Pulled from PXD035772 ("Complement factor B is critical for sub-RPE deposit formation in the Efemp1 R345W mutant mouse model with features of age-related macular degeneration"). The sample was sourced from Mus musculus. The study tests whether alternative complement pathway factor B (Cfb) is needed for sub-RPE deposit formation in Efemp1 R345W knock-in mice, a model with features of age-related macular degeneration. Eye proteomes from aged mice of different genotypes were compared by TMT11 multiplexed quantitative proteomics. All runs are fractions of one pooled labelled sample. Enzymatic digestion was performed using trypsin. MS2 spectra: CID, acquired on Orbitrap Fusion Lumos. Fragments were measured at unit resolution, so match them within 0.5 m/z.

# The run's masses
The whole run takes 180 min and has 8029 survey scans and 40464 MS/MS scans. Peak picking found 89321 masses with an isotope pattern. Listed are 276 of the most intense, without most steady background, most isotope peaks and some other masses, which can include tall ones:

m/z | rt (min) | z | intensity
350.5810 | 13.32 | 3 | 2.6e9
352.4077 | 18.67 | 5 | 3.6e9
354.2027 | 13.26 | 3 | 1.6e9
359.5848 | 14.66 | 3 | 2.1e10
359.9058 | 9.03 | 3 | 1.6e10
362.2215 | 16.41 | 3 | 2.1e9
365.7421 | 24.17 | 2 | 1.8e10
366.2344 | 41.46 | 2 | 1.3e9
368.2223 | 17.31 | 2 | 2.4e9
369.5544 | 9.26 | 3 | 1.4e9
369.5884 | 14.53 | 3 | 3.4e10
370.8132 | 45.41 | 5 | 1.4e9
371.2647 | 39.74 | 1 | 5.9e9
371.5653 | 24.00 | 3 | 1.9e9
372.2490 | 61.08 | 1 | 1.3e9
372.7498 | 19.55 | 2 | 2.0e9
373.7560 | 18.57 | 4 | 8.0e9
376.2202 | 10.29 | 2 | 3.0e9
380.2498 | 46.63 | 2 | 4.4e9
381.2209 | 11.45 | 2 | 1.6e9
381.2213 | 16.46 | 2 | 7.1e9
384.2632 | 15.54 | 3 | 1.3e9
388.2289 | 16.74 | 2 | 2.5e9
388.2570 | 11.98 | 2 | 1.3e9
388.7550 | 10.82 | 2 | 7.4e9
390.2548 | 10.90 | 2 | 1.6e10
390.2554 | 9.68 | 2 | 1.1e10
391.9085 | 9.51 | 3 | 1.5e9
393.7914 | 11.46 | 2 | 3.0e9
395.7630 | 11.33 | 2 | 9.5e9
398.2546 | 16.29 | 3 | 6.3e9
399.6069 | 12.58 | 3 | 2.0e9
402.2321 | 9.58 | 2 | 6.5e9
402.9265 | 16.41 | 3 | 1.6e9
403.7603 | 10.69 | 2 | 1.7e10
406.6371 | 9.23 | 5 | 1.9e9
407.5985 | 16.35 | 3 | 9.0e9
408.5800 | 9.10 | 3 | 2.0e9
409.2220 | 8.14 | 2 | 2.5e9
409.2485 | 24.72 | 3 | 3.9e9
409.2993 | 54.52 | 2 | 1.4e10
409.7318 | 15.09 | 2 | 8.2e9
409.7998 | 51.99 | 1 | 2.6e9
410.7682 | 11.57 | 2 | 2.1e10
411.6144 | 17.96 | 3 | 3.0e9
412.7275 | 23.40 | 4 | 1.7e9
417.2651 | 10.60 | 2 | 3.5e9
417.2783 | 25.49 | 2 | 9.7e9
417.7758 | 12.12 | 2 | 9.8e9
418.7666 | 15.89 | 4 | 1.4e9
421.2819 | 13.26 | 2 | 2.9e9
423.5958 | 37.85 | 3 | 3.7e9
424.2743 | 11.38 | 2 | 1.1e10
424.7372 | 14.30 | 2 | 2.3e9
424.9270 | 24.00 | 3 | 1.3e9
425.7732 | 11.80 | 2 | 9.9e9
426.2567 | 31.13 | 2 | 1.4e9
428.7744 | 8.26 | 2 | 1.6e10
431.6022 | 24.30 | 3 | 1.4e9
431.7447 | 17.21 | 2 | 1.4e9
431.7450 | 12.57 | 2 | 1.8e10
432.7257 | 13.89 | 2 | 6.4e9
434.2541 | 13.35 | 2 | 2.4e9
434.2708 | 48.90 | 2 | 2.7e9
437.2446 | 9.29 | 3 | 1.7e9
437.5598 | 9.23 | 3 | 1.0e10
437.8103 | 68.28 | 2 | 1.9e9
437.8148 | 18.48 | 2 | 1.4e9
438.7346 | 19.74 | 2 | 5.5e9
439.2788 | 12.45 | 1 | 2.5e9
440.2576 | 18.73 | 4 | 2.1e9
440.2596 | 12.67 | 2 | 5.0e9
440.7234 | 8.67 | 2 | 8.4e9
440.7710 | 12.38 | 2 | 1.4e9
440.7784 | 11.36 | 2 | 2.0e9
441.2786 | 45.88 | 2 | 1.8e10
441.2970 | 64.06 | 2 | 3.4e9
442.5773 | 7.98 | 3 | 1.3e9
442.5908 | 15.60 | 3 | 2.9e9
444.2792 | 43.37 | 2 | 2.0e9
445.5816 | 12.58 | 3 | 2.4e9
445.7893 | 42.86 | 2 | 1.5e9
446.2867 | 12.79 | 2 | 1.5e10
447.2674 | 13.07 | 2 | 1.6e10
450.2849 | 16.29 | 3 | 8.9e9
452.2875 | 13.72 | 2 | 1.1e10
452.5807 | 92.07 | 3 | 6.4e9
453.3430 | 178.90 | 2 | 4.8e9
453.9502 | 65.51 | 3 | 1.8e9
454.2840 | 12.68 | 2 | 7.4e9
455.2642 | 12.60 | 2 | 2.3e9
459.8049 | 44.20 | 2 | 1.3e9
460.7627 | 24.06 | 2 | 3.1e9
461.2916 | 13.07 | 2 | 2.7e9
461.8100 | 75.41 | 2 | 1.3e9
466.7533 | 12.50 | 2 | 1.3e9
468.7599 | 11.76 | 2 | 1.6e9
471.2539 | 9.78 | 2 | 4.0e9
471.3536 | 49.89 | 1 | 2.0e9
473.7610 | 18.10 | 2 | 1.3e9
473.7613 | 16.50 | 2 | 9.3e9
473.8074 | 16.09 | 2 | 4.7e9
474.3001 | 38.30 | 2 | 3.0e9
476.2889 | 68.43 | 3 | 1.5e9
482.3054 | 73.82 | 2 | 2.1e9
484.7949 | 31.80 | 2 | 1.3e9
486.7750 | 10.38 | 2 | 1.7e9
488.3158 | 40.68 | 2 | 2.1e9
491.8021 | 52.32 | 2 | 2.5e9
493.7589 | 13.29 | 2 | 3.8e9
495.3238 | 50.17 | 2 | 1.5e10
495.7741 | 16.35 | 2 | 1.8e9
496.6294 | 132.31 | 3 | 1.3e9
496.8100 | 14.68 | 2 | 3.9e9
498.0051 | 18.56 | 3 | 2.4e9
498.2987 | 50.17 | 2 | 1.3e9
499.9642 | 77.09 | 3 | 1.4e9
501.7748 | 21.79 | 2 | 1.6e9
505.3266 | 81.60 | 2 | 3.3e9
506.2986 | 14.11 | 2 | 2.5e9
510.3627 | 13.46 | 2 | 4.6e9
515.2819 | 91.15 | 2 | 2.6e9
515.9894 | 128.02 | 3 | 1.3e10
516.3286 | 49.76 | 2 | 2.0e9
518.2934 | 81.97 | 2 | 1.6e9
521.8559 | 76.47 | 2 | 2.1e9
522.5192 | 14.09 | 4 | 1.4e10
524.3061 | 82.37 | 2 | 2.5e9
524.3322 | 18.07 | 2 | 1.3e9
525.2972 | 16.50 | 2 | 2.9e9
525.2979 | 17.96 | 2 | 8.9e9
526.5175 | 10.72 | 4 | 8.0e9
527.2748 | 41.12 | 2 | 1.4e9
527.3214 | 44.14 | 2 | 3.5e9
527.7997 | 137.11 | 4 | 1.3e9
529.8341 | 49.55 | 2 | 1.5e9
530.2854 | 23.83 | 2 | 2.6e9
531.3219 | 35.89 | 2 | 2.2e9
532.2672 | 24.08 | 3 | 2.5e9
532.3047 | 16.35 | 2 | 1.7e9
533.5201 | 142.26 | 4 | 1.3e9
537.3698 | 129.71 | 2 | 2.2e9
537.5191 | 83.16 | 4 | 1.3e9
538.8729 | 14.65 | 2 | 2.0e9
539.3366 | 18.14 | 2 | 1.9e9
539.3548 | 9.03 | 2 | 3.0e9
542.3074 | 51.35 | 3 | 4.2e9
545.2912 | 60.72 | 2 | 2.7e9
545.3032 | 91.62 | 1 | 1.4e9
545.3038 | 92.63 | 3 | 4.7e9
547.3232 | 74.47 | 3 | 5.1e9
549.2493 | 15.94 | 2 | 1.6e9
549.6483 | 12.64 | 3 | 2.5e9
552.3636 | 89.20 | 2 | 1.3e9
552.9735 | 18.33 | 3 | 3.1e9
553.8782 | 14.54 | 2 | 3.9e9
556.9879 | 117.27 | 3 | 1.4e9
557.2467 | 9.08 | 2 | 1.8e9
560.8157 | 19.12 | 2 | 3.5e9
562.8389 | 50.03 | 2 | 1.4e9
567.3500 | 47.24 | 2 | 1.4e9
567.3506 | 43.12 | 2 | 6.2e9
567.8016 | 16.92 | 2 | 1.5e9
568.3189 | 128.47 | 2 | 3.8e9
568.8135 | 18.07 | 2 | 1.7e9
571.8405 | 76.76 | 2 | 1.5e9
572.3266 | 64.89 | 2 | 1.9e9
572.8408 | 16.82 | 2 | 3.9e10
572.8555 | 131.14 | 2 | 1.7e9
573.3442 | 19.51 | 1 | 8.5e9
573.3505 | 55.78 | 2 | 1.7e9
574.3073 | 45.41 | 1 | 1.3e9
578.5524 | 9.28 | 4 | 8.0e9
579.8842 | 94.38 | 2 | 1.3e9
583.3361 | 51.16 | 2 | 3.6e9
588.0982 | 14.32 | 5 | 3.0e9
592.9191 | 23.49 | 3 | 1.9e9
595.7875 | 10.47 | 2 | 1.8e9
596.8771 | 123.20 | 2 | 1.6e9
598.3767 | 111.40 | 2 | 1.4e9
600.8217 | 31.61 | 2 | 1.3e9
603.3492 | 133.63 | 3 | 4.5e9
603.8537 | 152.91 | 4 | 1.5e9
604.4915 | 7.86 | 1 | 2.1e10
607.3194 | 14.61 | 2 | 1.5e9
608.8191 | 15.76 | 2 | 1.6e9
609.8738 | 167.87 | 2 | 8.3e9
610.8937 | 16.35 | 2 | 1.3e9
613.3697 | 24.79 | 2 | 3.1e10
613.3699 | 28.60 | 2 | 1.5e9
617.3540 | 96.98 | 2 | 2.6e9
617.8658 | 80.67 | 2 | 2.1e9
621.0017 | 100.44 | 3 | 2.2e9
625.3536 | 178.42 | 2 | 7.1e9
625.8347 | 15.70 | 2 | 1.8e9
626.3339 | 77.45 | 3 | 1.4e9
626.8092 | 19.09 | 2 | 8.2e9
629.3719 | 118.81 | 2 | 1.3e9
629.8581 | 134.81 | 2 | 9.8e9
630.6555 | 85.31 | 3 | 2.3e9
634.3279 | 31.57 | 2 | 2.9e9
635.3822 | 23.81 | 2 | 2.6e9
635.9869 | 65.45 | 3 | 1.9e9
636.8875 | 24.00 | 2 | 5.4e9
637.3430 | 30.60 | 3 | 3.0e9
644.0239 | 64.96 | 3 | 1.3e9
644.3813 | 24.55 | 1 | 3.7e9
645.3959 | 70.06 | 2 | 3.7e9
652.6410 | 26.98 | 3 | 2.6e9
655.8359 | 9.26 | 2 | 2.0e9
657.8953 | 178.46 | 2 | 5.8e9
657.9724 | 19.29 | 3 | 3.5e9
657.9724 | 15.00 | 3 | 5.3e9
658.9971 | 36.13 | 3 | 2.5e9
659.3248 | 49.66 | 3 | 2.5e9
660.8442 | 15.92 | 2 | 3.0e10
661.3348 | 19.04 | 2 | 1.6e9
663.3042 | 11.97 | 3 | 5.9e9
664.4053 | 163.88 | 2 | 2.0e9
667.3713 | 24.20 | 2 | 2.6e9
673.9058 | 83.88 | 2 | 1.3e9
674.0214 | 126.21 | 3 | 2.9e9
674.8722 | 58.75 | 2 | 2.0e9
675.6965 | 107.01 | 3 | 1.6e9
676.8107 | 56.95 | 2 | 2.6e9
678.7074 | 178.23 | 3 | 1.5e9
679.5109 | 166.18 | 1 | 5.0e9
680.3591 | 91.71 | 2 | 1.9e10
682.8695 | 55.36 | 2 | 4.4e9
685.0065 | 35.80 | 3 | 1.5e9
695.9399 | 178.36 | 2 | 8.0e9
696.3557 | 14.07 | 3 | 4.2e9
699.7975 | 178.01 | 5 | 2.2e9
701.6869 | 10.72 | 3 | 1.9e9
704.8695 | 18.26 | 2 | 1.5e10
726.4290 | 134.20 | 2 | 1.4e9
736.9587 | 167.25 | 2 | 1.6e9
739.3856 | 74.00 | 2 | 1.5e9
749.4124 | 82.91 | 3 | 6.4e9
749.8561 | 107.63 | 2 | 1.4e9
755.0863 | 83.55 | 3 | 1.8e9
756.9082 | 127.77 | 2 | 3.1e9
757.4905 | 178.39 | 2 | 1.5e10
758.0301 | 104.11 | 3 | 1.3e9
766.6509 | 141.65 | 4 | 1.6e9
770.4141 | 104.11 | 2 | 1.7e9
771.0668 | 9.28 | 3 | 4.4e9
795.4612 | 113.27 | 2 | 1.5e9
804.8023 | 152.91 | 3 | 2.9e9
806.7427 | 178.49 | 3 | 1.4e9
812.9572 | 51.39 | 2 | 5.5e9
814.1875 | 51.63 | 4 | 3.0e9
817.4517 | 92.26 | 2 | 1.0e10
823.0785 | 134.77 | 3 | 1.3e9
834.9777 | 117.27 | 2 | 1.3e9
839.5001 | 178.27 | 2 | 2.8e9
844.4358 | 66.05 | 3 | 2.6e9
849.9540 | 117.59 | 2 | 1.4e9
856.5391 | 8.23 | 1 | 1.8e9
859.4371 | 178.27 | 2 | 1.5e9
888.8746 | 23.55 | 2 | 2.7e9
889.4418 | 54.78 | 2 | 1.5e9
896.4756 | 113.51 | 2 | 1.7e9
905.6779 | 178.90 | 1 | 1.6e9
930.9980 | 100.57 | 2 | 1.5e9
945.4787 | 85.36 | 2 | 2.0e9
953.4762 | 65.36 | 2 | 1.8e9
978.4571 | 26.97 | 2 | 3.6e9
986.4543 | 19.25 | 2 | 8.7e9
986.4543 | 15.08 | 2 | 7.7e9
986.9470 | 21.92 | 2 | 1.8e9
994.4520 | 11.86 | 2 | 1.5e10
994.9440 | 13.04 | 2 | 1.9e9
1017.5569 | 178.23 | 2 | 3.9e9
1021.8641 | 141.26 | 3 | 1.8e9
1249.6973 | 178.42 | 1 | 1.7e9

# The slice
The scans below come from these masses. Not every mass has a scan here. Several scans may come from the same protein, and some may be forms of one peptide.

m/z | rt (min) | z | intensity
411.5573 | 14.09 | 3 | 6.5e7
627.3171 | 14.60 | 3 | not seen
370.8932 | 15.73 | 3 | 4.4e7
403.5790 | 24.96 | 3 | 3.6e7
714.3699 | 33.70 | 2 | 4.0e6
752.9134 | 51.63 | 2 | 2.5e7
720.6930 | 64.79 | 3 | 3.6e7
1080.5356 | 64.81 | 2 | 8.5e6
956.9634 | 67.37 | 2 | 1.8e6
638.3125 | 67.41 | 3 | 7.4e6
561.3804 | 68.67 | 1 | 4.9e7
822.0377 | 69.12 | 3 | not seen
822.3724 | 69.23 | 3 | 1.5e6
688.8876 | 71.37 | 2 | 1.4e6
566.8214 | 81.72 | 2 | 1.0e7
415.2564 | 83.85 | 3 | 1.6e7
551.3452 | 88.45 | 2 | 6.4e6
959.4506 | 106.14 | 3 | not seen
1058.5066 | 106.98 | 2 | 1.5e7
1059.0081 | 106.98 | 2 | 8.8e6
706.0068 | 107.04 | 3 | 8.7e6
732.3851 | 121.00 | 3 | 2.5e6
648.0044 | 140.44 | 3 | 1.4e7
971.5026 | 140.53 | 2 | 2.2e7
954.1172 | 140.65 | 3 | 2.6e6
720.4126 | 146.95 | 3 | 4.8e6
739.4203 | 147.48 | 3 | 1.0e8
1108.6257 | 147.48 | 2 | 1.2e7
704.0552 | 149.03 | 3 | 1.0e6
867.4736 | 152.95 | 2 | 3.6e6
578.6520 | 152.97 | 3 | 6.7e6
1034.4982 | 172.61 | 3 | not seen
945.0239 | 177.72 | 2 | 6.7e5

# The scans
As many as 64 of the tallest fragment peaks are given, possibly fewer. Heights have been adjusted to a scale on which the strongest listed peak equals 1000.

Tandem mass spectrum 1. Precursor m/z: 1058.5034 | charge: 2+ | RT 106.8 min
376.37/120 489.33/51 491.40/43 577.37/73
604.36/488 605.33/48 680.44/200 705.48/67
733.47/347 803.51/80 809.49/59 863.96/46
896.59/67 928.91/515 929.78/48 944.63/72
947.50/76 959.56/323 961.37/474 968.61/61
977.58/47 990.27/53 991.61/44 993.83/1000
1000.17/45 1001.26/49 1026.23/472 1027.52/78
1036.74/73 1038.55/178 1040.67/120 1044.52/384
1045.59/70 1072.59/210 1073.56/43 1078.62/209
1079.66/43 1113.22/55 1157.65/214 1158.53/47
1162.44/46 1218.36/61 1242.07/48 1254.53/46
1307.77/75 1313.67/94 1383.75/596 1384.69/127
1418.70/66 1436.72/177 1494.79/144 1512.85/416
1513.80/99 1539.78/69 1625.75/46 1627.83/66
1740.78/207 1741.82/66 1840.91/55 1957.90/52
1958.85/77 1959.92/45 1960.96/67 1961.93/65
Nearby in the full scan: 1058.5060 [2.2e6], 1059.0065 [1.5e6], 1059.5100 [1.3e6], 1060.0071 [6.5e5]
Fragment ions:
y_13: 1383.75
b_3: 604.36
y_14: 1512.85
y_10: 1044.52
b_4: 733.47
b_6: 959.56
y_11: 1157.65
b_7: 1072.59
y_14-H2O: 1494.79
y_13 13C: 1384.69
y_14 13C: 1513.80
b_10: 1313.67
y_7: 803.51
y_10-NH3: 1027.52
y_9: 947.50
y_5: 577.37
y_10 13C: 1045.59
b_12: 1539.78
a_4: 705.48
y_15: 1627.83
b_15: 1840.91
b_3 13C: 605.33
y_11 13C: 1158.53
b_7 13C: 1073.56
Sequence: [TMT6plex]-MQDEPELPGSPEATETR
Estimated probability: 99%
Close rivals: none in contention

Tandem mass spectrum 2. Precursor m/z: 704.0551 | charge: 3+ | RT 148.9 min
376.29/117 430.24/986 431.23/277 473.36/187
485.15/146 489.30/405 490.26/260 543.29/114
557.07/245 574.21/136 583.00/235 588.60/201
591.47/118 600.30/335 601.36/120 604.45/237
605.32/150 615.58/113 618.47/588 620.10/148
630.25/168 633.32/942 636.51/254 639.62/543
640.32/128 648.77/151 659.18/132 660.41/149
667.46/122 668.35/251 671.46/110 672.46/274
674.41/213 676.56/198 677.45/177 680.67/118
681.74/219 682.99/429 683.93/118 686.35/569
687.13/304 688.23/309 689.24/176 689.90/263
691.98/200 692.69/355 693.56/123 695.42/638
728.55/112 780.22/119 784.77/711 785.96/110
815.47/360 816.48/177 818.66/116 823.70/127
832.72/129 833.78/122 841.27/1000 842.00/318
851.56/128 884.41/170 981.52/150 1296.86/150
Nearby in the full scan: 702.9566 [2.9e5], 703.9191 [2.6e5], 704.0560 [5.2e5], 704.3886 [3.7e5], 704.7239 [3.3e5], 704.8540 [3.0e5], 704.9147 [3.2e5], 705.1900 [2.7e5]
Fragment ions:
b_15++: 841.27
y_4: 430.24
b_14++: 784.77
b_11-H2O++: 639.62
b_12-H2O++: 682.99
y_8: 815.47
y_6: 600.30
y_4 13C: 431.23
a_4: 672.46
y_11++: 557.07
b_10-H2O++: 583.00
b_12++: 691.98
y_8 13C: 816.48
b_6 or y_18++: 884.41
y_6 13C: 601.36
y_5: 543.29
y_7: 728.55
Sequence: [TMT6plex]-IM[Oxidation]PLPSGGPSISQGLPASR
Estimated probability: 90%
Close rivals: none in contention

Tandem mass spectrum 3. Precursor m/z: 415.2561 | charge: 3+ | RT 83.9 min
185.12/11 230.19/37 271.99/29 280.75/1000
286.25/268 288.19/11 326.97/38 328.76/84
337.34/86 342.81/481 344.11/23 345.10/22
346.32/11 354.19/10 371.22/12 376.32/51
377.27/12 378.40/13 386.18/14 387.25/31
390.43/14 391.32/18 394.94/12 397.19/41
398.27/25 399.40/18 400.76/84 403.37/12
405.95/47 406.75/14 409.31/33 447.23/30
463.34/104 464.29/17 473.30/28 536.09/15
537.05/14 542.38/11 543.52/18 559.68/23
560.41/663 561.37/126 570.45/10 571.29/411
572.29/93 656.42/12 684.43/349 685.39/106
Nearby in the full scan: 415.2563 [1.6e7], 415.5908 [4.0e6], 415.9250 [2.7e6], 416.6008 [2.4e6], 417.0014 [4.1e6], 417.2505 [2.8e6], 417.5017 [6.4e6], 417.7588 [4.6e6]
Fragment ions:
y_3++: 280.75
y_3: 560.41
b_4++: 342.81
b_3: 571.29
b_4: 684.43
b_3++: 286.25
y_3 13C: 561.37
b_4 13C: 685.39
y_2: 463.34
b_3 13C: 572.29
y_4++: 337.34
y_1: 376.32
y_5++: 405.95
p-H2O+++: 409.31
y_2 13C: 464.29
Sequence: [TMT6plex]-FGHIPSK[TMT6plex]
Estimated probability: 99%
Close rivals: none in contention

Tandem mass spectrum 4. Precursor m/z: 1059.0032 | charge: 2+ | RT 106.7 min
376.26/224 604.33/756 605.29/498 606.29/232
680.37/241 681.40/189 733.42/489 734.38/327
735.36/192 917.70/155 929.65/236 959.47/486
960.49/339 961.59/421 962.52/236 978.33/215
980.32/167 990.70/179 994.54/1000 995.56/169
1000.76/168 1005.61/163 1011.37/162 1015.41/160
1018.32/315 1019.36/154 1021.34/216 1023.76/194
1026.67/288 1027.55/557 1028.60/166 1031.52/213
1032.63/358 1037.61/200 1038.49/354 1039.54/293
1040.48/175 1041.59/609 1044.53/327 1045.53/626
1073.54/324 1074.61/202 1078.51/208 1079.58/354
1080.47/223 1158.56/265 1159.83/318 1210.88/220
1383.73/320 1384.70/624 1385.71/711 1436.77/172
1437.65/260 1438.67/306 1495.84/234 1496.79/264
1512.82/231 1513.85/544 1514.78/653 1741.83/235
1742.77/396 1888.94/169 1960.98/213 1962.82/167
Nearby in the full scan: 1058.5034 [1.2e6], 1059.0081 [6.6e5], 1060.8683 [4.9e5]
Fragment ions: none made
Sequence: no peptide assigned

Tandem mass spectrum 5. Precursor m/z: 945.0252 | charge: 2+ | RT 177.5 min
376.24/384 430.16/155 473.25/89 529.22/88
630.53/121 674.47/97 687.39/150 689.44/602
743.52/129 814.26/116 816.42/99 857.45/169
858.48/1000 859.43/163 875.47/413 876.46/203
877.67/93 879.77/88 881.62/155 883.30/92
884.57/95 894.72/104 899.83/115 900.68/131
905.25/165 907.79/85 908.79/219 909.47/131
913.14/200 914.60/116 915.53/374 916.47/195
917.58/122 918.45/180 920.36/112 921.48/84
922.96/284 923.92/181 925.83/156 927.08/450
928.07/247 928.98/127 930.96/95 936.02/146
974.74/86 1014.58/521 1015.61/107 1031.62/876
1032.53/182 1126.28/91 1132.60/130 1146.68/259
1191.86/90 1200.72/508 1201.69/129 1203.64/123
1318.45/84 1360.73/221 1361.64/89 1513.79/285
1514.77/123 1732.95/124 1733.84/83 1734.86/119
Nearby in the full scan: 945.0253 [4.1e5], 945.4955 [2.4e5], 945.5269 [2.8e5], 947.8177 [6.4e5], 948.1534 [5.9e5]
Fragment ions:
b_6: 858.48
y_7: 1031.62
y_4: 689.44
b_8: 1014.58
b_9: 1200.72
y_5: 875.47
y_1: 376.24
b_7: 915.53
b_12: 1513.79
y_8: 1146.68
y_10: 1360.73
y_5 13C: 876.46
b_7 13C: 916.47
y_7 13C: 1032.53
y_5-H2O: 857.45
b_6 13C: 859.43
b_2: 430.16
p-H2O++: 936.02
b_9 13C: 1201.69
b_5: 743.52
b_12 13C: 1514.77
b_4 or y_9++: 630.53
b_8 13C: 1015.61
y_10 13C: 1361.64
b_3: 529.22
Sequence: [TMT6plex]-AEVTLDGVWPTDK[TMT6plex]
Estimated probability: 99%
Close rivals: none in contention

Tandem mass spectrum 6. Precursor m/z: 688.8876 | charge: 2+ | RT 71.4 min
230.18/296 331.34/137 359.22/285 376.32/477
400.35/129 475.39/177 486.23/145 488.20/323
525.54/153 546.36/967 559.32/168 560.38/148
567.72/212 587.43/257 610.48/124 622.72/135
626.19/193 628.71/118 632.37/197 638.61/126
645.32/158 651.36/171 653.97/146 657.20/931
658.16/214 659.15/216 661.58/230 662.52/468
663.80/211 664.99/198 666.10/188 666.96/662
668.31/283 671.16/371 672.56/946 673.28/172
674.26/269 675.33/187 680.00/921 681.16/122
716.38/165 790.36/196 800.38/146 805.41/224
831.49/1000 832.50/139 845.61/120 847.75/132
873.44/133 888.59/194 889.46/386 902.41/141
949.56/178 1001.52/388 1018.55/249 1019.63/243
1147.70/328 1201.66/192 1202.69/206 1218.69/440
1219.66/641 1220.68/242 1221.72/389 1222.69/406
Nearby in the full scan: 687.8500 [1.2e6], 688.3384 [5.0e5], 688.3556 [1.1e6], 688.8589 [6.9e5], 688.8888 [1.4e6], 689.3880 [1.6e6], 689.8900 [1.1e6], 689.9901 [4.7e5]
Fragment ions:
b_5: 831.49
y_3: 546.36
p-H2O++: 680.00
y_1: 376.32
b_7: 1001.52
y_6: 889.46
b_2: 488.20
b_1: 359.22
b_3: 587.43
y_7: 1018.55
y_5: 790.36
y_2: 475.39
a_3: 559.32
b_4: 716.38
b_6: 902.41
b_5 13C: 832.50
y_4++ or a_1: 331.34
Sequence: [TMT6plex]-EEVEDAVK[TMT6plex]
Estimated probability: 99%
Close rivals: none in contention

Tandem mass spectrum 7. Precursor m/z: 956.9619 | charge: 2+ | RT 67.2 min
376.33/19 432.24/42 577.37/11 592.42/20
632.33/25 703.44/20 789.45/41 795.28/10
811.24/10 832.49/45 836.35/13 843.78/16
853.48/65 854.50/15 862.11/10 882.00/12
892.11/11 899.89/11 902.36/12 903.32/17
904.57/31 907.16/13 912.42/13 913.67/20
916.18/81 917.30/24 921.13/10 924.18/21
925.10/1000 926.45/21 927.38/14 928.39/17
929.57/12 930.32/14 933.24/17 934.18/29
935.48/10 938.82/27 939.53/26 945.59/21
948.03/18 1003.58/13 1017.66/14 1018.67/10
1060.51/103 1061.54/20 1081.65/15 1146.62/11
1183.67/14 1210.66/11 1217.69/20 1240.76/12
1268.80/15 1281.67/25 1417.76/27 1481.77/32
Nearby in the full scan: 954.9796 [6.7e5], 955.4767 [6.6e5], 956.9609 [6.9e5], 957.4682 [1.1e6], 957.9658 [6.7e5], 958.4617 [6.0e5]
Fragment ions:
b_8: 1060.51
y_5: 853.48
b_6: 832.49
b_2: 432.24
y_11: 1481.77
y_9: 1281.67
b_4: 632.33
b_7: 945.59
b_8 13C: 1061.54
y_1: 376.33
y_5 13C: 854.50
Sequence: [TMT6plex]-SDAEAEIDM[Oxidation]ENSK[TMT6plex]
Estimated probability: 99%
Close rivals: none in contention

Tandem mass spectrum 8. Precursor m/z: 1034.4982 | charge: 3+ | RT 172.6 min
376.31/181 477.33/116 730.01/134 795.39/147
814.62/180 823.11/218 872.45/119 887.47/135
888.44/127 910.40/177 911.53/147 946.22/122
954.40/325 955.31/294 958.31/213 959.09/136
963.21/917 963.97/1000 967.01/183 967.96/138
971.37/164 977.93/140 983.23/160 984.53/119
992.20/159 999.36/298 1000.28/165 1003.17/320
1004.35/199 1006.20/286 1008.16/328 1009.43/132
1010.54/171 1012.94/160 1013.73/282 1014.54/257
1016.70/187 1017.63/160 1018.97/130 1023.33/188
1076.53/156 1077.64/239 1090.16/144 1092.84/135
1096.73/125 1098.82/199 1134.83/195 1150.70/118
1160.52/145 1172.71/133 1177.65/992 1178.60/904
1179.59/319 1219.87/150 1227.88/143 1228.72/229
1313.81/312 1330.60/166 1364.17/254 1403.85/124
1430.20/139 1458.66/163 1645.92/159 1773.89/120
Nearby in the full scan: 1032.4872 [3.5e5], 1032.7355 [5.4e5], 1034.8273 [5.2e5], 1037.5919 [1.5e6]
Fragment ions:
b_8: 1177.65
y_14++: 963.21
b_8 13C: 1178.60
y_15++: 1013.73
b_12++: 823.11
b_14++: 967.01
y_1: 376.31
y_6: 910.40
b_7: 1076.53
y_5: 795.39
b_8-NH3: 1160.52
b_18++: 1227.88
y_17++: 1172.71
b_16++: 1096.73
b_10: 1403.85
y_2: 477.33
Sequence: [TMT6plex]-SVNLDQW[Trp->Kynurenin]TPEQIQC[Carbamidomethyl]MQDM[Oxidation]GNTK[TMT6plex]
Estimated probability: 30%
Close rivals: other (70%)

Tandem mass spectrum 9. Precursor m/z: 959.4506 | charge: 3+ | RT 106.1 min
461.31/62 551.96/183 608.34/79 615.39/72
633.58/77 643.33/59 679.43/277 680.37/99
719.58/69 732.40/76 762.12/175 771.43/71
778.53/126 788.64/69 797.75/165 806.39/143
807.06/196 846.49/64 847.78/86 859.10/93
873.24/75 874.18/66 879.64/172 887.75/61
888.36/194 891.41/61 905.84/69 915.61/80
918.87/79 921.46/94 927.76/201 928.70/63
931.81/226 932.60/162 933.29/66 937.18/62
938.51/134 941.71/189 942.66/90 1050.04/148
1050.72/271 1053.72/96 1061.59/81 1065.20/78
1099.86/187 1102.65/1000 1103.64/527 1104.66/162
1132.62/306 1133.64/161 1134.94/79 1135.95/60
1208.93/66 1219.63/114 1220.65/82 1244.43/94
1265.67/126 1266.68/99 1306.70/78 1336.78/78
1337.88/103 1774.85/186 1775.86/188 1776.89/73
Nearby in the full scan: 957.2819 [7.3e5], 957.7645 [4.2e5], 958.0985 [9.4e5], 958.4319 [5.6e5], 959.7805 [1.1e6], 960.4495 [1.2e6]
Fragment ions:
y_10: 1102.65
y_10 13C: 1103.64
b_9: 1132.62
y_6: 679.43
b_16-H2O++: 927.76
b_15++: 888.36
b_15 13C: 1775.86
b_19++: 1099.86
b_15: 1774.85
y_10++: 551.96
b_13-H2O++: 762.12
b_9 13C: 1133.64
b_18++: 1050.04
b_14++: 806.39
y_7: 778.53
y_11: 1265.67
b_10: 1219.63
y_6 13C: 680.37
y_11 13C: 1266.68
b_22++: 1244.43
b_10 13C: 1220.65
b_8: 1061.59
y_5: 608.34
y_12: 1336.78
b_11: 1306.70
y_11++: 633.58
b_5: 732.40
y_16++: 873.24
b_6: 846.49
y_4: 461.31
y_8: 891.41
Sequence: [TMT6plex]-TNSAENNTASSSM[Oxidation]AYPNLVAM[Oxidation]ASQR
Estimated probability: 99%
Close rivals: none in contention

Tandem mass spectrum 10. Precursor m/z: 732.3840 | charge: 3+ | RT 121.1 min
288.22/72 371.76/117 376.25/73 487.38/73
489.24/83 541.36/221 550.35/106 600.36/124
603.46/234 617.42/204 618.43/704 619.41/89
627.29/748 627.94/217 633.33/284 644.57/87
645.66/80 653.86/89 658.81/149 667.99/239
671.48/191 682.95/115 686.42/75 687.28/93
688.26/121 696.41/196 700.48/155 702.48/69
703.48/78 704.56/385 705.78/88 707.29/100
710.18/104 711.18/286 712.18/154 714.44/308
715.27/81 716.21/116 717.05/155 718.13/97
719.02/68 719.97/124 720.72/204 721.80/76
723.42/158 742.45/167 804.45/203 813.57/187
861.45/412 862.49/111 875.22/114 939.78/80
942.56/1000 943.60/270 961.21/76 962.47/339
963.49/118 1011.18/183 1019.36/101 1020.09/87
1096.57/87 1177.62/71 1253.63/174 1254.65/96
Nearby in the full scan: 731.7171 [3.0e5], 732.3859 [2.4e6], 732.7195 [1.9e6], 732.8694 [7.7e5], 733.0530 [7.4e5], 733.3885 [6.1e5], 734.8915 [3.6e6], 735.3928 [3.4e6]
Fragment ions:
b_8: 942.56
y_12++: 627.29
y_12-H2O++: 618.43
y_8: 861.45
y_9: 962.47
b_8 13C: 943.60
b_12++: 667.99
b_11++: 617.42
y_7: 804.45
b_13++: 696.41
b_5: 671.48
b_7: 813.57
b_19++: 1011.18
y_12: 1253.63
b_6: 742.45
b_4: 600.36
y_9 13C: 963.49
y_13-H2O++: 682.95
y_8 13C: 862.49
y_10++: 550.35
y_6: 707.29
y_12 13C: 1254.65
b_10: 1096.57
b_3: 487.38
Sequence: [TMT6plex]-GISIAAAEPGHTGPAW[Trp->Kynurenin]EAAR
Estimated probability: 85%
Close rivals: other (15%)

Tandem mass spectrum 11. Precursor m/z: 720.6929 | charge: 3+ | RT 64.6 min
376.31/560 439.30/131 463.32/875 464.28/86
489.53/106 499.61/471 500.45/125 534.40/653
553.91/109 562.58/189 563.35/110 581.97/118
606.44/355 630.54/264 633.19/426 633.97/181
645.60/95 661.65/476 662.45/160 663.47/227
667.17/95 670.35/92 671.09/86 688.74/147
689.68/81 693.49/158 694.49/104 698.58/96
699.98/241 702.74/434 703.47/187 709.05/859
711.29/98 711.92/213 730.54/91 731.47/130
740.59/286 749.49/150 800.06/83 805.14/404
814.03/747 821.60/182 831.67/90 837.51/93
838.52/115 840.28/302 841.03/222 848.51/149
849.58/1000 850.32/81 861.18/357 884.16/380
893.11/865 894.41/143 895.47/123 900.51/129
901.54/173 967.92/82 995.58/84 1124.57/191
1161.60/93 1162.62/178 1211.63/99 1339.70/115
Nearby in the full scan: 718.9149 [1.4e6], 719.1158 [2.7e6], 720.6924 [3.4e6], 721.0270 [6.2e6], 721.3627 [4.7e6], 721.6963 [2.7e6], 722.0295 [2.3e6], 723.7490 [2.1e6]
Fragment ions:
b_13++: 849.58
y_2: 463.32
b_14++: 893.11
b_12++: 814.03
y_3: 534.40
y_1: 376.31
b_9-H2O++: 661.65
b_12-H2O++: 805.14
b_14-H2O++: 884.16
b_3 or b_8++: 606.44
b_11-H2O++: 740.59
y_4: 663.47
b_10-H2O++ or y_11-H2O++: 711.92
b_7: 1124.57
y_5-NH3 or b_4-NH3: 703.47
y_6: 821.60
b_11++: 749.49
b_5: 848.51
b_9: 1339.70
b_7-H2O++: 553.91
b_8: 1211.63
b_9++: 670.35
y_2 13C: 464.28
b_6: 995.58
Sequence: [TMT6plex]-SW[Trp->Kynurenin]VNQM[Oxidation]ESQTGEASK[TMT6plex]
Estimated probability: 85%
Close rivals: other (15%)

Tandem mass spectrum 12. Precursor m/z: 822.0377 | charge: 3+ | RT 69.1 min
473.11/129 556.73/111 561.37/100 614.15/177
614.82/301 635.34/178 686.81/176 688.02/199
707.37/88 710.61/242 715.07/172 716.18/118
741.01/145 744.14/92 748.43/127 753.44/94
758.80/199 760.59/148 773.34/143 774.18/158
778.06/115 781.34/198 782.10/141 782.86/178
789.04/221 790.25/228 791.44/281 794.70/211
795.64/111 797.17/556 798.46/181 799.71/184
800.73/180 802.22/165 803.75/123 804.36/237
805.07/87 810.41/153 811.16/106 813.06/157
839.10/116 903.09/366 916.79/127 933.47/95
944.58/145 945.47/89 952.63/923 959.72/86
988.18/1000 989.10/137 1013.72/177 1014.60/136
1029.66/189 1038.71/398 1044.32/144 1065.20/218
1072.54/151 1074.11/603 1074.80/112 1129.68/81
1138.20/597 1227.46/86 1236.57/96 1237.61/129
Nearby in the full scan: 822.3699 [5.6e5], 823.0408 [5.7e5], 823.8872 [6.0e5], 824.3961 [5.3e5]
Fragment ions:
b_15++: 988.18
b_14++: 952.63
b_17++: 1074.11
b_18++: 1138.20
b_19+++: 797.17
b_16++: 1038.71
b_13++: 903.09
b_9++: 688.02
b_11++: 773.34
y_12: 1237.61
b_12++: 839.10
b_7++: 556.73
y_6: 561.37
b_4: 753.44
b_8: 1227.46
Sequence: [TMT6plex]-RTHEEDDDFGNMQVATAQNG
Estimated probability: 99%
Close rivals: none in contention

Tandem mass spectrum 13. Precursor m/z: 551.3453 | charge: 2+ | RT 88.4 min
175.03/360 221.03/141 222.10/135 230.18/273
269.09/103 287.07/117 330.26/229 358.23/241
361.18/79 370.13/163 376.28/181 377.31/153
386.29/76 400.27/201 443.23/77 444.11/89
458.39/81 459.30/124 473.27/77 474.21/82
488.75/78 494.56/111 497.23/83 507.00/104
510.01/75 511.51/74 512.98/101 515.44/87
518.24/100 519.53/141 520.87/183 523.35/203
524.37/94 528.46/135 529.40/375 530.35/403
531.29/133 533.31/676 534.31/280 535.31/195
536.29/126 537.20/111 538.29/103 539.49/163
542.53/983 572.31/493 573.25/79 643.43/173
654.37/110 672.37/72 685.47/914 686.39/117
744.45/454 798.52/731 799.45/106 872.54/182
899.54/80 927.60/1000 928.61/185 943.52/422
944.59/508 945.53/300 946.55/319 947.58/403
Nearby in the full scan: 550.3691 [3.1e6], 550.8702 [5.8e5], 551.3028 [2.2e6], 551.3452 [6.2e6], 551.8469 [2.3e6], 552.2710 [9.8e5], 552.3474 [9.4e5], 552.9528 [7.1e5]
Fragment ions:
b_6: 927.60
p-H2O++: 542.53
b_4: 685.47
b_5: 798.52
b_3: 572.31
y_6: 744.45
y_4: 530.35
y_1: 175.03
b_1: 358.23
a_1: 330.26
y_3-NH3: 400.27
b_6 13C: 928.61
y_5: 643.43
y_4 13C: 531.29
b_2: 459.30
b_4 13C: 686.39
b_5 13C: 799.45
a_6: 899.54
b_3 13C: 573.25
Sequence: [TMT6plex]-QTLLIER
Estimated probability: 50%
Close rivals: [TMT6plex]-QTLILER (50%)
I/L variants: identical fragment masses.

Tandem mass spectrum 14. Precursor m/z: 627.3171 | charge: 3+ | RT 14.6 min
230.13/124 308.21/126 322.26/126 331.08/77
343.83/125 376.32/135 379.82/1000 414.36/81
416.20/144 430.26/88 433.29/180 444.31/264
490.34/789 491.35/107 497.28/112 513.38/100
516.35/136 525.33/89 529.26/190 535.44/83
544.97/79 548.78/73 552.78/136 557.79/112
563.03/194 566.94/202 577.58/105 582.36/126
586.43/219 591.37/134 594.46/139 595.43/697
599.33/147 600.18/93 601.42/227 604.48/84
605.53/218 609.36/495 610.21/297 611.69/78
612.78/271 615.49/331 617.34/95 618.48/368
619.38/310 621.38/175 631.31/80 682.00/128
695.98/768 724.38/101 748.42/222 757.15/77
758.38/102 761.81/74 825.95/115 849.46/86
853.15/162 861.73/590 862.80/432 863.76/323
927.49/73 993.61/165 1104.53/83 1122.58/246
Fragment ions:
b_5++: 379.82
y_3: 490.34
b_11++: 695.98
b_6++: 444.31
y_9: 1122.58
y_4-H2O: 601.42
y_5: 748.42
b_9++: 566.94
y_2: 433.29
p-H2O+++: 621.38
y_8: 993.61
b_8++: 516.35
y_1: 376.32
b_4++: 322.26
y_8++ or b_3-NH3: 497.28
b_9-H2O++: 557.79
y_3 13C: 491.35
b_5: 758.38
b_12++: 724.38
y_6: 849.46
y_9-H2O or a_9: 1104.53
b_10++: 631.31
b_7-NH3: 927.49
Sequence: [TMT6plex]-GRAEDEGSTEEGGK[TMT6plex]
Estimated probability: 99%
Close rivals: none in contention

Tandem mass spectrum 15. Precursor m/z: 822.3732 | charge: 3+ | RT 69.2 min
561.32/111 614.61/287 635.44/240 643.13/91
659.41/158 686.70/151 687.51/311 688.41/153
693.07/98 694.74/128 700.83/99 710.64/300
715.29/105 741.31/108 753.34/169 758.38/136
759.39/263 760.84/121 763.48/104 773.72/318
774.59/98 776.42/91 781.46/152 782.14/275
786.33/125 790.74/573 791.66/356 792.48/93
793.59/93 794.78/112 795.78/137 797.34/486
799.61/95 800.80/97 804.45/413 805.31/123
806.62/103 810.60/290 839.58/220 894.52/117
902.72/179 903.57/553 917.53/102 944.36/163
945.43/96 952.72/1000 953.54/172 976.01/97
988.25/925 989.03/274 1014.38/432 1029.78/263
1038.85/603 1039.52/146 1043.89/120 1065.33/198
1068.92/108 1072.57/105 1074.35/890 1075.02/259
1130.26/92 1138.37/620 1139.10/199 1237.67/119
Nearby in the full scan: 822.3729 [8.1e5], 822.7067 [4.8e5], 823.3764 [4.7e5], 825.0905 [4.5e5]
Fragment ions:
b_14++: 952.72
b_15++: 988.25
b_17++: 1074.35
b_18++: 1138.37
b_16++: 1038.85
b_19+++: 797.34
b_11++: 773.72
b_4: 753.34
y_12: 1237.67
y_6: 561.32
Sequence: [TMT6plex]-RTHEEDDDFGNMQVATAQNG via the M+1 peak
Estimated probability: 60%
Close rivals: [TMT6plex]-RTHEEDDDFGN[Deamidated]MQVATAQNG (40%)
The extra dalton could be deamidation or an isotope peak.

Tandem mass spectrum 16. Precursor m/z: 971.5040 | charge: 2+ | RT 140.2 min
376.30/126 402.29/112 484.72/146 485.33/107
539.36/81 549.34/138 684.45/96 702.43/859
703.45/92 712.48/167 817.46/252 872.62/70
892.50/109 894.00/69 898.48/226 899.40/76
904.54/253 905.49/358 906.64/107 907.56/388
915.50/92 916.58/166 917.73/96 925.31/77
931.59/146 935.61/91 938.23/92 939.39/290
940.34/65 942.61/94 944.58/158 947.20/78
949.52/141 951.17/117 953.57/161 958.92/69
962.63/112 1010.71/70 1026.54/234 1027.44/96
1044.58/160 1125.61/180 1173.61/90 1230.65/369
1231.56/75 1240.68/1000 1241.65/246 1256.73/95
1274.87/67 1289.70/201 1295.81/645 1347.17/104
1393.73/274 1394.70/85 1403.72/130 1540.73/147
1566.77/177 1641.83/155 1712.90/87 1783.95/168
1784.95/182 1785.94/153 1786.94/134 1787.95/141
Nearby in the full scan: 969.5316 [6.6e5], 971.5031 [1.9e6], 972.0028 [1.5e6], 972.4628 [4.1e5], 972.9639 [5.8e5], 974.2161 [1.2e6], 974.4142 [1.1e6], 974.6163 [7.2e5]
Fragment ions:
b_9: 1240.68
y_3: 702.43
y_8: 1230.65
y_9: 1393.73
y_4: 817.46
b_9 13C: 1241.65
b_7: 1026.54
b_6: 898.48
b_8: 1125.61
b_11: 1566.77
b_4: 712.48
y_5: 916.58
y_6: 1044.58
y_11: 1641.83
y_10: 1540.73
b_3: 549.34
b_10: 1403.72
y_1: 376.30
p-H2O++: 962.63
b_2: 402.29
b_7 13C: 1027.44
a_4 or y_3-H2O: 684.45
y_5 13C: 917.73
y_3 13C: 703.45
y_7: 1173.61
y_9 13C: 1394.70
y_2: 539.36
b_6 13C: 899.40
y_8 13C: 1231.56
Sequence: [TMT6plex]-ATFYGEQVDYYK[TMT6plex]
Estimated probability: 99%
Close rivals: none in contention

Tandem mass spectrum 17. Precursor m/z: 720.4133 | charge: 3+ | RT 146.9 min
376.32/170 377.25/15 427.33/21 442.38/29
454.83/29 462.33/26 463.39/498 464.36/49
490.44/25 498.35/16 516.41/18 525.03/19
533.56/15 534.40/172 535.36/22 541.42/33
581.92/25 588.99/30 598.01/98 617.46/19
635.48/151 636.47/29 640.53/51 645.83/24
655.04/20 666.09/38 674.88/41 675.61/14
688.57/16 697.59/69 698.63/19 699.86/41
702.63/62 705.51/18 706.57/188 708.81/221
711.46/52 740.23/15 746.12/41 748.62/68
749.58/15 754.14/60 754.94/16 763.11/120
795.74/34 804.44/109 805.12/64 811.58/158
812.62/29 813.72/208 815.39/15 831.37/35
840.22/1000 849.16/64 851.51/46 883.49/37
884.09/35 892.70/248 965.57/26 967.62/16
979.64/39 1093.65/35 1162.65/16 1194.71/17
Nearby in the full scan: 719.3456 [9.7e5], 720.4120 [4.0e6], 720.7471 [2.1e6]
Fragment ions:
b_15-H2O++: 840.22
y_2: 463.39
b_16++: 892.70
b_14++: 813.72
b_12++: 706.57
y_3: 534.40
y_1: 376.32
b_6: 811.58
y_4: 635.48
b_13++: 763.11
b_14-H2O++: 804.44
b_10++: 598.01
b_5: 697.59
y_5: 748.62
b_15++: 849.16
b_4: 640.53
y_2 13C: 464.36
y_6: 851.51
y_11++: 674.88
b_8: 979.64
b_16-H2O++: 883.49
b_9: 1093.65
b_3: 541.42
b_10-H2O++: 588.99
b_2: 442.38
b_6 13C: 812.62
y_4 13C: 636.47
y_7: 965.57
b_8++: 490.44
y_3 13C: 535.36
b_11++: 655.04
b_5 13C: 698.63
y_5 13C: 749.58
y_1 13C: 377.25
Sequence: [TMT6plex]-VIVVGNPANTNCLTASK[TMT6plex]
Estimated probability: 99%
Close rivals: none in contention

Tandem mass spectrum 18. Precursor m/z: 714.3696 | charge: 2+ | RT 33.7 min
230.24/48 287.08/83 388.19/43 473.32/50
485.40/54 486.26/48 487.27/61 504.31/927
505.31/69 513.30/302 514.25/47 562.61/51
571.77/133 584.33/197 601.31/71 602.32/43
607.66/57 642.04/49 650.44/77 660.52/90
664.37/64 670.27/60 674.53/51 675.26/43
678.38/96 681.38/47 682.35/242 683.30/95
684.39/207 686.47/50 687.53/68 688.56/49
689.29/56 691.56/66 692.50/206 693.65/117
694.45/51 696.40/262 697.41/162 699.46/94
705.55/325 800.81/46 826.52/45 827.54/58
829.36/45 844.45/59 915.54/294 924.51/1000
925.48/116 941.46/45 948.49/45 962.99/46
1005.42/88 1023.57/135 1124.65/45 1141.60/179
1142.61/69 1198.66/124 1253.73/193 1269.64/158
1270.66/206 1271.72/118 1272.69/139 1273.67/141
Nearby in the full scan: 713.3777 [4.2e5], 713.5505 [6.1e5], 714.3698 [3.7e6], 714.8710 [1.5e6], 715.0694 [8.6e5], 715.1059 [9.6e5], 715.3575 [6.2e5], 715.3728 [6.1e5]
Fragment ions:
b_7: 924.51
y_4: 504.31
p-H2O++: 705.55
b_3: 513.30
y_8: 915.54
a_5: 684.39
b_4: 584.33
b_10: 1253.73
y_10: 1141.60
b_8: 1023.57
y_10++: 571.77
b_7 13C: 925.48
y_6-NH3: 699.46
b_1 or y_2-NH3: 287.08
y_5-H2O: 601.31
y_10 13C: 1142.61
y_4 13C: 505.31
y_4-NH3: 487.27
y_7: 844.45
a_3: 485.40
b_3 13C: 514.25
y_7-H2O: 826.52
b_9: 1124.65
y_3-NH3: 388.19
Sequence: [TMT6plex]-GPEAQPDVTER
Estimated probability: 99%
Close rivals: none in contention

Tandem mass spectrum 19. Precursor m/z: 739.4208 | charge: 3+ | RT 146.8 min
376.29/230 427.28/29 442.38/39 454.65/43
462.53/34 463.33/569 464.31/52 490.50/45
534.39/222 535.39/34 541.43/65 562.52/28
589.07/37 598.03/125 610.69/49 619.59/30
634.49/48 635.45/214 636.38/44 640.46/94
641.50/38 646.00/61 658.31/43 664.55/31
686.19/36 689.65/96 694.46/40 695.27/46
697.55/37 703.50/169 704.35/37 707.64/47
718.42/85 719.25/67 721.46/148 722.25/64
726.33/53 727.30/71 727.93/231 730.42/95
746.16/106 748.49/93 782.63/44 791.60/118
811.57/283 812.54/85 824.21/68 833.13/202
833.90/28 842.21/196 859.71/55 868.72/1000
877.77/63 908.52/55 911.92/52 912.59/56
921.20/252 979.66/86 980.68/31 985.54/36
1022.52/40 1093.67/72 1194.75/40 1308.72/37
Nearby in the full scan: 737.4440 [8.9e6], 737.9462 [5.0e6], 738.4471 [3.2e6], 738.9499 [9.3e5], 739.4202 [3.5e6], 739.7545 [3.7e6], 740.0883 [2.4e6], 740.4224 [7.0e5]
Compared with scan 17, the neutral mass is about 57.02 Da heavier. Shared peaks include scan 17's b_8++, b_9, b_10++, y_1, y_2, y_3, y_4 and y_5. Moved by the same mass, divided by the ion's charge: that scan's b_13++ to 791.60, b_14++ to 842.21, b_16++ to 921.20, y_7 to 1022.52, y_11++ to 703.50.
Fragment ions:
b_15-H2O++: 868.72
y_2: 463.33
b_6: 811.57
b_16++: 921.20
y_1: 376.29
y_3: 534.39
y_4: 635.45
b_14-H2O++: 833.13
b_14++: 842.21
y_11++: 703.50
b_10++: 598.03
b_13++: 791.60
y_5-H2O: 730.42
b_4: 640.46
y_5: 748.49
b_8: 979.66
b_6 13C: 812.54
b_9: 1093.67
b_3: 541.43
y_2 13C: 464.31
b_8++: 490.50
y_4 13C: 636.38
b_10: 1194.75
y_7: 1022.52
b_2: 442.38
b_4 13C: 641.50
b_5: 697.55
y_3 13C: 535.39
b_8 13C: 980.68
y_8++: 562.52
Sequence: [TMT6plex]-VIVVGNPANTNC[Carbamidomethyl]LTASK[TMT6plex]
Estimated probability: 99%
Close rivals: none in contention

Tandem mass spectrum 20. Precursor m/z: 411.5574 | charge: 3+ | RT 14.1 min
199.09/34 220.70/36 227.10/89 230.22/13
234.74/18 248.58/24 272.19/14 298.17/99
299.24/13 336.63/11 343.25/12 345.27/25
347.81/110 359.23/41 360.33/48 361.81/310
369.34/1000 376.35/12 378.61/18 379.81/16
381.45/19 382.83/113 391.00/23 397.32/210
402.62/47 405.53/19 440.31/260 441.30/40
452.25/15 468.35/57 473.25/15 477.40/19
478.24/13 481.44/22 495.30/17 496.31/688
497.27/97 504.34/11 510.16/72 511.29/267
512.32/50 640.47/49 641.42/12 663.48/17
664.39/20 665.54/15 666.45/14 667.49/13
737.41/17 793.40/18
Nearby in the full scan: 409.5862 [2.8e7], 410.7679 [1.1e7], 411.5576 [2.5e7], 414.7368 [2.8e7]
Fragment ions:
y_7++: 369.34
b_2: 496.31
b_4++: 361.81
y_5: 511.29
y_4: 440.31
b_5++: 397.32
b_2 13C: 497.27
a_2: 468.35
y_5 13C: 512.32
y_6: 640.47
y_7-H2O++: 360.33
b_1: 359.23
y_4 13C: 441.30
y_4++: 220.70
b_2++: 248.58
b_7++: 481.44
y_6 13C: 641.42
Sequence: [TMT6plex]-EHPEAPAPR
Estimated probability: 99%
Close rivals: none in contention

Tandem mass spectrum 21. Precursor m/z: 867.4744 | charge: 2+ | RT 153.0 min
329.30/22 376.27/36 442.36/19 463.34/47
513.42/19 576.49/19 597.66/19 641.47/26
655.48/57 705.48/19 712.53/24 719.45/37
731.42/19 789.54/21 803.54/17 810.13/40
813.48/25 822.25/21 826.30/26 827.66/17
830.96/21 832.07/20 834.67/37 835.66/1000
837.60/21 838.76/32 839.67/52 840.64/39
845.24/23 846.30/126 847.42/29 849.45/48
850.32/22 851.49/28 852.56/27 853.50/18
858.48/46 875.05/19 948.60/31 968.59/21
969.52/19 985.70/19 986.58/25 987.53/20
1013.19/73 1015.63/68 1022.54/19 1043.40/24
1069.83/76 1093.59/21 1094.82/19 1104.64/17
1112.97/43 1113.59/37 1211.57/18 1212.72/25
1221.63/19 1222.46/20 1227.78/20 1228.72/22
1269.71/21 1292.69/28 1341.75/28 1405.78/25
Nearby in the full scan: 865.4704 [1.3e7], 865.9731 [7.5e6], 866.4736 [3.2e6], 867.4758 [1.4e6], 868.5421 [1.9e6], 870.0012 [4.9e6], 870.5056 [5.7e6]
Fragment ions:
b_8: 1015.63
p-H2O++: 858.48
y_6: 719.45
y_3-NH3: 376.27
b_11: 1341.75
y_12: 1292.69
b_4: 641.47
y_13: 1405.78
b_6: 813.48
b_5: 712.53
b_1: 329.30
y_10: 1093.59
b_10: 1227.78
b_2: 442.36
b_3: 513.42
Sequence: [TMT6plex]-VLAQATSDLVNAM[Oxidation]R
Estimated probability: 90%
Close rivals: none in contention

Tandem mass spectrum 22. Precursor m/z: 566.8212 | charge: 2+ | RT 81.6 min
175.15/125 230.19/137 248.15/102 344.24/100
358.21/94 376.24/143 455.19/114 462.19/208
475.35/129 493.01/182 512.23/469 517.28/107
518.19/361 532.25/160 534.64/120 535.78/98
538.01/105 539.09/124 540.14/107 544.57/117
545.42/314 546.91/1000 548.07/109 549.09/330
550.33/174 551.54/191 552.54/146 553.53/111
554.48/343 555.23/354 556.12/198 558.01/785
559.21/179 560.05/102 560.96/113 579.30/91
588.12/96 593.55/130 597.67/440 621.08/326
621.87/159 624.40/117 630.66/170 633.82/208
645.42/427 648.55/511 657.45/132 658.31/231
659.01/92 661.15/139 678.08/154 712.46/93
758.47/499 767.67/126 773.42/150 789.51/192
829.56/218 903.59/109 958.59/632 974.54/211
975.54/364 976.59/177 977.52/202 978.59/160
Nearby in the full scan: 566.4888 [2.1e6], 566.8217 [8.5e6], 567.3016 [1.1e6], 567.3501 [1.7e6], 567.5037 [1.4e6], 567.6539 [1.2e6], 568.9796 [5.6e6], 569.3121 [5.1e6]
Fragment ions:
p-H2O++: 558.01
b_7: 958.59
b_5: 758.47
b_4: 645.42
y_6: 658.31
b_6: 829.56
y_7: 789.51
b_3: 532.25
b_2: 475.35
y_1: 175.15
b_1: 344.24
y_3-NH3: 358.21
Sequence: [TMT6plex]-NMGIIAER
Estimated probability: 99%
Close rivals: none in contention

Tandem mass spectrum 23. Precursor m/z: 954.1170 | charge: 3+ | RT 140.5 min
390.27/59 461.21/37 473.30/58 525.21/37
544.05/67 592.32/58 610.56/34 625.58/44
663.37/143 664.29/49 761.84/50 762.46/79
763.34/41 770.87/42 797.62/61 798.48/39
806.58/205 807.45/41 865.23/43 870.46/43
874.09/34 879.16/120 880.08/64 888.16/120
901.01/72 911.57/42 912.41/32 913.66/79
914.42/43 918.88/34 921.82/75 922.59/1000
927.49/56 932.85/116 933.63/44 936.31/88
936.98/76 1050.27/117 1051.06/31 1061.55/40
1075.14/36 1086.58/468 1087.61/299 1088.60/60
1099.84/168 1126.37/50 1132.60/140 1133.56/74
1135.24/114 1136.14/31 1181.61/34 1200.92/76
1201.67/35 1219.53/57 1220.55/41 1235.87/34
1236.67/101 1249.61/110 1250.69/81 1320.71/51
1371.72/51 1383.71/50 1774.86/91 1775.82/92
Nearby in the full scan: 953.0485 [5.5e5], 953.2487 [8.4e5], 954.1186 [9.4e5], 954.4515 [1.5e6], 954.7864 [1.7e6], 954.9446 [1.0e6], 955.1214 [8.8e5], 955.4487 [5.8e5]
Against scan 9, the neutral mass is about 16.00 Da lighter. The peaks in common include scan 9's b_9, b_10, b_14++, b_15, b_15++, b_18++, b_19++ and y_4. Moved by the same mass: scan 9's y_5 to 592.32, y_6 to 663.37, y_7 to 762.46, y_10 to 1086.58, y_11 to 1249.61.
Fragment ions:
y_10: 1086.58
y_10 13C: 1087.61
b_14++: 806.58
b_19++: 1099.84
y_6: 663.37
b_9: 1132.60
b_15-H2O++: 879.16
b_15++: 888.16
b_18++: 1050.27
b_20++: 1135.24
y_11: 1249.61
b_15 13C: 1775.82
b_15: 1774.86
b_16++: 936.31
y_11 13C: 1250.69
y_7: 762.46
b_9 13C: 1133.56
y_3: 390.27
y_5: 592.32
b_10: 1219.53
b_16-H2O++: 927.49
y_12: 1320.71
b_13-H2O++: 761.84
y_6 13C: 664.29
y_16++: 865.23
b_13++: 770.87
b_10 13C: 1220.55
y_7 13C: 763.34
b_8: 1061.55
y_4: 461.21
b_10-H2O: 1201.67
Sequence: [TMT6plex]-TNSAENNTASSSM[Oxidation]AYPNLVAMASQR
Estimated probability: 90%
Close rivals: none in contention

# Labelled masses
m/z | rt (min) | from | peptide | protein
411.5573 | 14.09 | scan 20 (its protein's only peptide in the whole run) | [TMT6plex]-EHPEAPAPR | Tmem237 (rests on one peptide)
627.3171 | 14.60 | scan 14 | [TMT6plex]-GRAEDEGSTEEGGK[TMT6plex] | Tceal5
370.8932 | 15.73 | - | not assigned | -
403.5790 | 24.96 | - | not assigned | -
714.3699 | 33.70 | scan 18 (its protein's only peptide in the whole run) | [TMT6plex]-GPEAQPDVTER | Pcnt (rests on one peptide)
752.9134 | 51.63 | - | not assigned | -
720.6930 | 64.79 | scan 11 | [TMT6plex]-SW[Trp->Kynurenin]VNQM[Oxidation]ESQTGEASK[TMT6plex] | Iqgap1
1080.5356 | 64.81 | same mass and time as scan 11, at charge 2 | [TMT6plex]-SW[Trp->Kynurenin]VNQM[Oxidation]ESQTGEASK[TMT6plex] | Iqgap1
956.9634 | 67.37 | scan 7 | [TMT6plex]-SDAEAEIDM[Oxidation]ENSK[TMT6plex] | Tln2
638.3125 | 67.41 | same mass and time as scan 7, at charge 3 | [TMT6plex]-SDAEAEIDM[Oxidation]ENSK[TMT6plex] | Tln2
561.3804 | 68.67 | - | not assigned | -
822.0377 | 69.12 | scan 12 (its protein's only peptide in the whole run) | [TMT6plex]-RTHEEDDDFGNMQVATAQNG | Styx (rests on one peptide)
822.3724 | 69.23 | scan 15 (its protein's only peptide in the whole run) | [TMT6plex]-RTHEEDDDFGNMQVATAQNG via the M+1 peak (uncertain) | Styx (rests on one peptide)
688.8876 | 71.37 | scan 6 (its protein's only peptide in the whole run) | [TMT6plex]-EEVEDAVK[TMT6plex] | Mgat5 (rests on one peptide)
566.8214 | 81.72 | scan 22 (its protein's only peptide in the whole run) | [TMT6plex]-NMGIIAER | Ano6 (rests on one peptide)
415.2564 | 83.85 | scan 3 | [TMT6plex]-FGHIPSK[TMT6plex] | Nup98
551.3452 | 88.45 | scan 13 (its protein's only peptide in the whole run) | [TMT6plex]-QTLLIER (I or L uncertain) | Gipr (or a close relative) (rests on one peptide)
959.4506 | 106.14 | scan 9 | [TMT6plex]-TNSAENNTASSSM[Oxidation]AYPNLVAM[Oxidation]ASQR | Igbp1
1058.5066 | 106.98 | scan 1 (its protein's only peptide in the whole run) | [TMT6plex]-MQDEPELPGSPEATETR | Jsrp1 (rests on one peptide)
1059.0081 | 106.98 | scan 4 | not assigned | -
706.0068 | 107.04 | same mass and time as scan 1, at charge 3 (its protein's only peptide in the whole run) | [TMT6plex]-MQDEPELPGSPEATETR | Jsrp1 (rests on one peptide)
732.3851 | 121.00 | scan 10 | [TMT6plex]-GISIAAAEPGHTGPAW[Trp->Kynurenin]EAAR | Spart
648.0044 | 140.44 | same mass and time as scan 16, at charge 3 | [TMT6plex]-ATFYGEQVDYYK[TMT6plex] | Iqgap1
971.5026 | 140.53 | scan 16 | [TMT6plex]-ATFYGEQVDYYK[TMT6plex] | Iqgap1
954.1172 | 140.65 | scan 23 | [TMT6plex]-TNSAENNTASSSM[Oxidation]AYPNLVAMASQR | Igbp1
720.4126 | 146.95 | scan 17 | [TMT6plex]-VIVVGNPANTNCLTASK[TMT6plex] | Mdh1
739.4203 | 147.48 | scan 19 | [TMT6plex]-VIVVGNPANTNC[Carbamidomethyl]LTASK[TMT6plex] | Mdh1
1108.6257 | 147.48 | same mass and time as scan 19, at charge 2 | [TMT6plex]-VIVVGNPANTNC[Carbamidomethyl]LTASK[TMT6plex] | Mdh1
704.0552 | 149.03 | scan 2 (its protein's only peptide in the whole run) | [TMT6plex]-IM[Oxidation]PLPSGGPSISQGLPASR | Ncor1 (rests on one peptide)
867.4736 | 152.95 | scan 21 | [TMT6plex]-VLAQATSDLVNAM[Oxidation]R | Tln2
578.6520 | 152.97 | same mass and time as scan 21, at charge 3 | [TMT6plex]-VLAQATSDLVNAM[Oxidation]R | Tln2
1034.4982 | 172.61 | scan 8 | [TMT6plex]-SVNLDQW[Trp->Kynurenin]TPEQIQC[Carbamidomethyl]MQDM[Oxidation]GNTK[TMT6plex] (only a guess) | Smap1, if the peptide is right
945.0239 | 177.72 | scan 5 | [TMT6plex]-AEVTLDGVWPTDK[TMT6plex] | Nup98

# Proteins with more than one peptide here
- Scans 3 and 5: 2 peptides of Nuclear pore complex protein Nup98-Nup96 (Nup98, Q6PFD9). These scans cover residues 819-831 and 1012-1018 of its 1816 residues.
- Scans 7 and 21: 2 peptides of Talin-2 (Tln2, Q71LX4). These scans cover residues 832-858 of its 2375 residues.
- Scans 11 and 16: 2 peptides of Ras GTPase-activating-like protein IQGAP1 (Iqgap1, Q9JKF1). These scans cover residues 1097-1111 and 1517-1528 of its 1657 residues.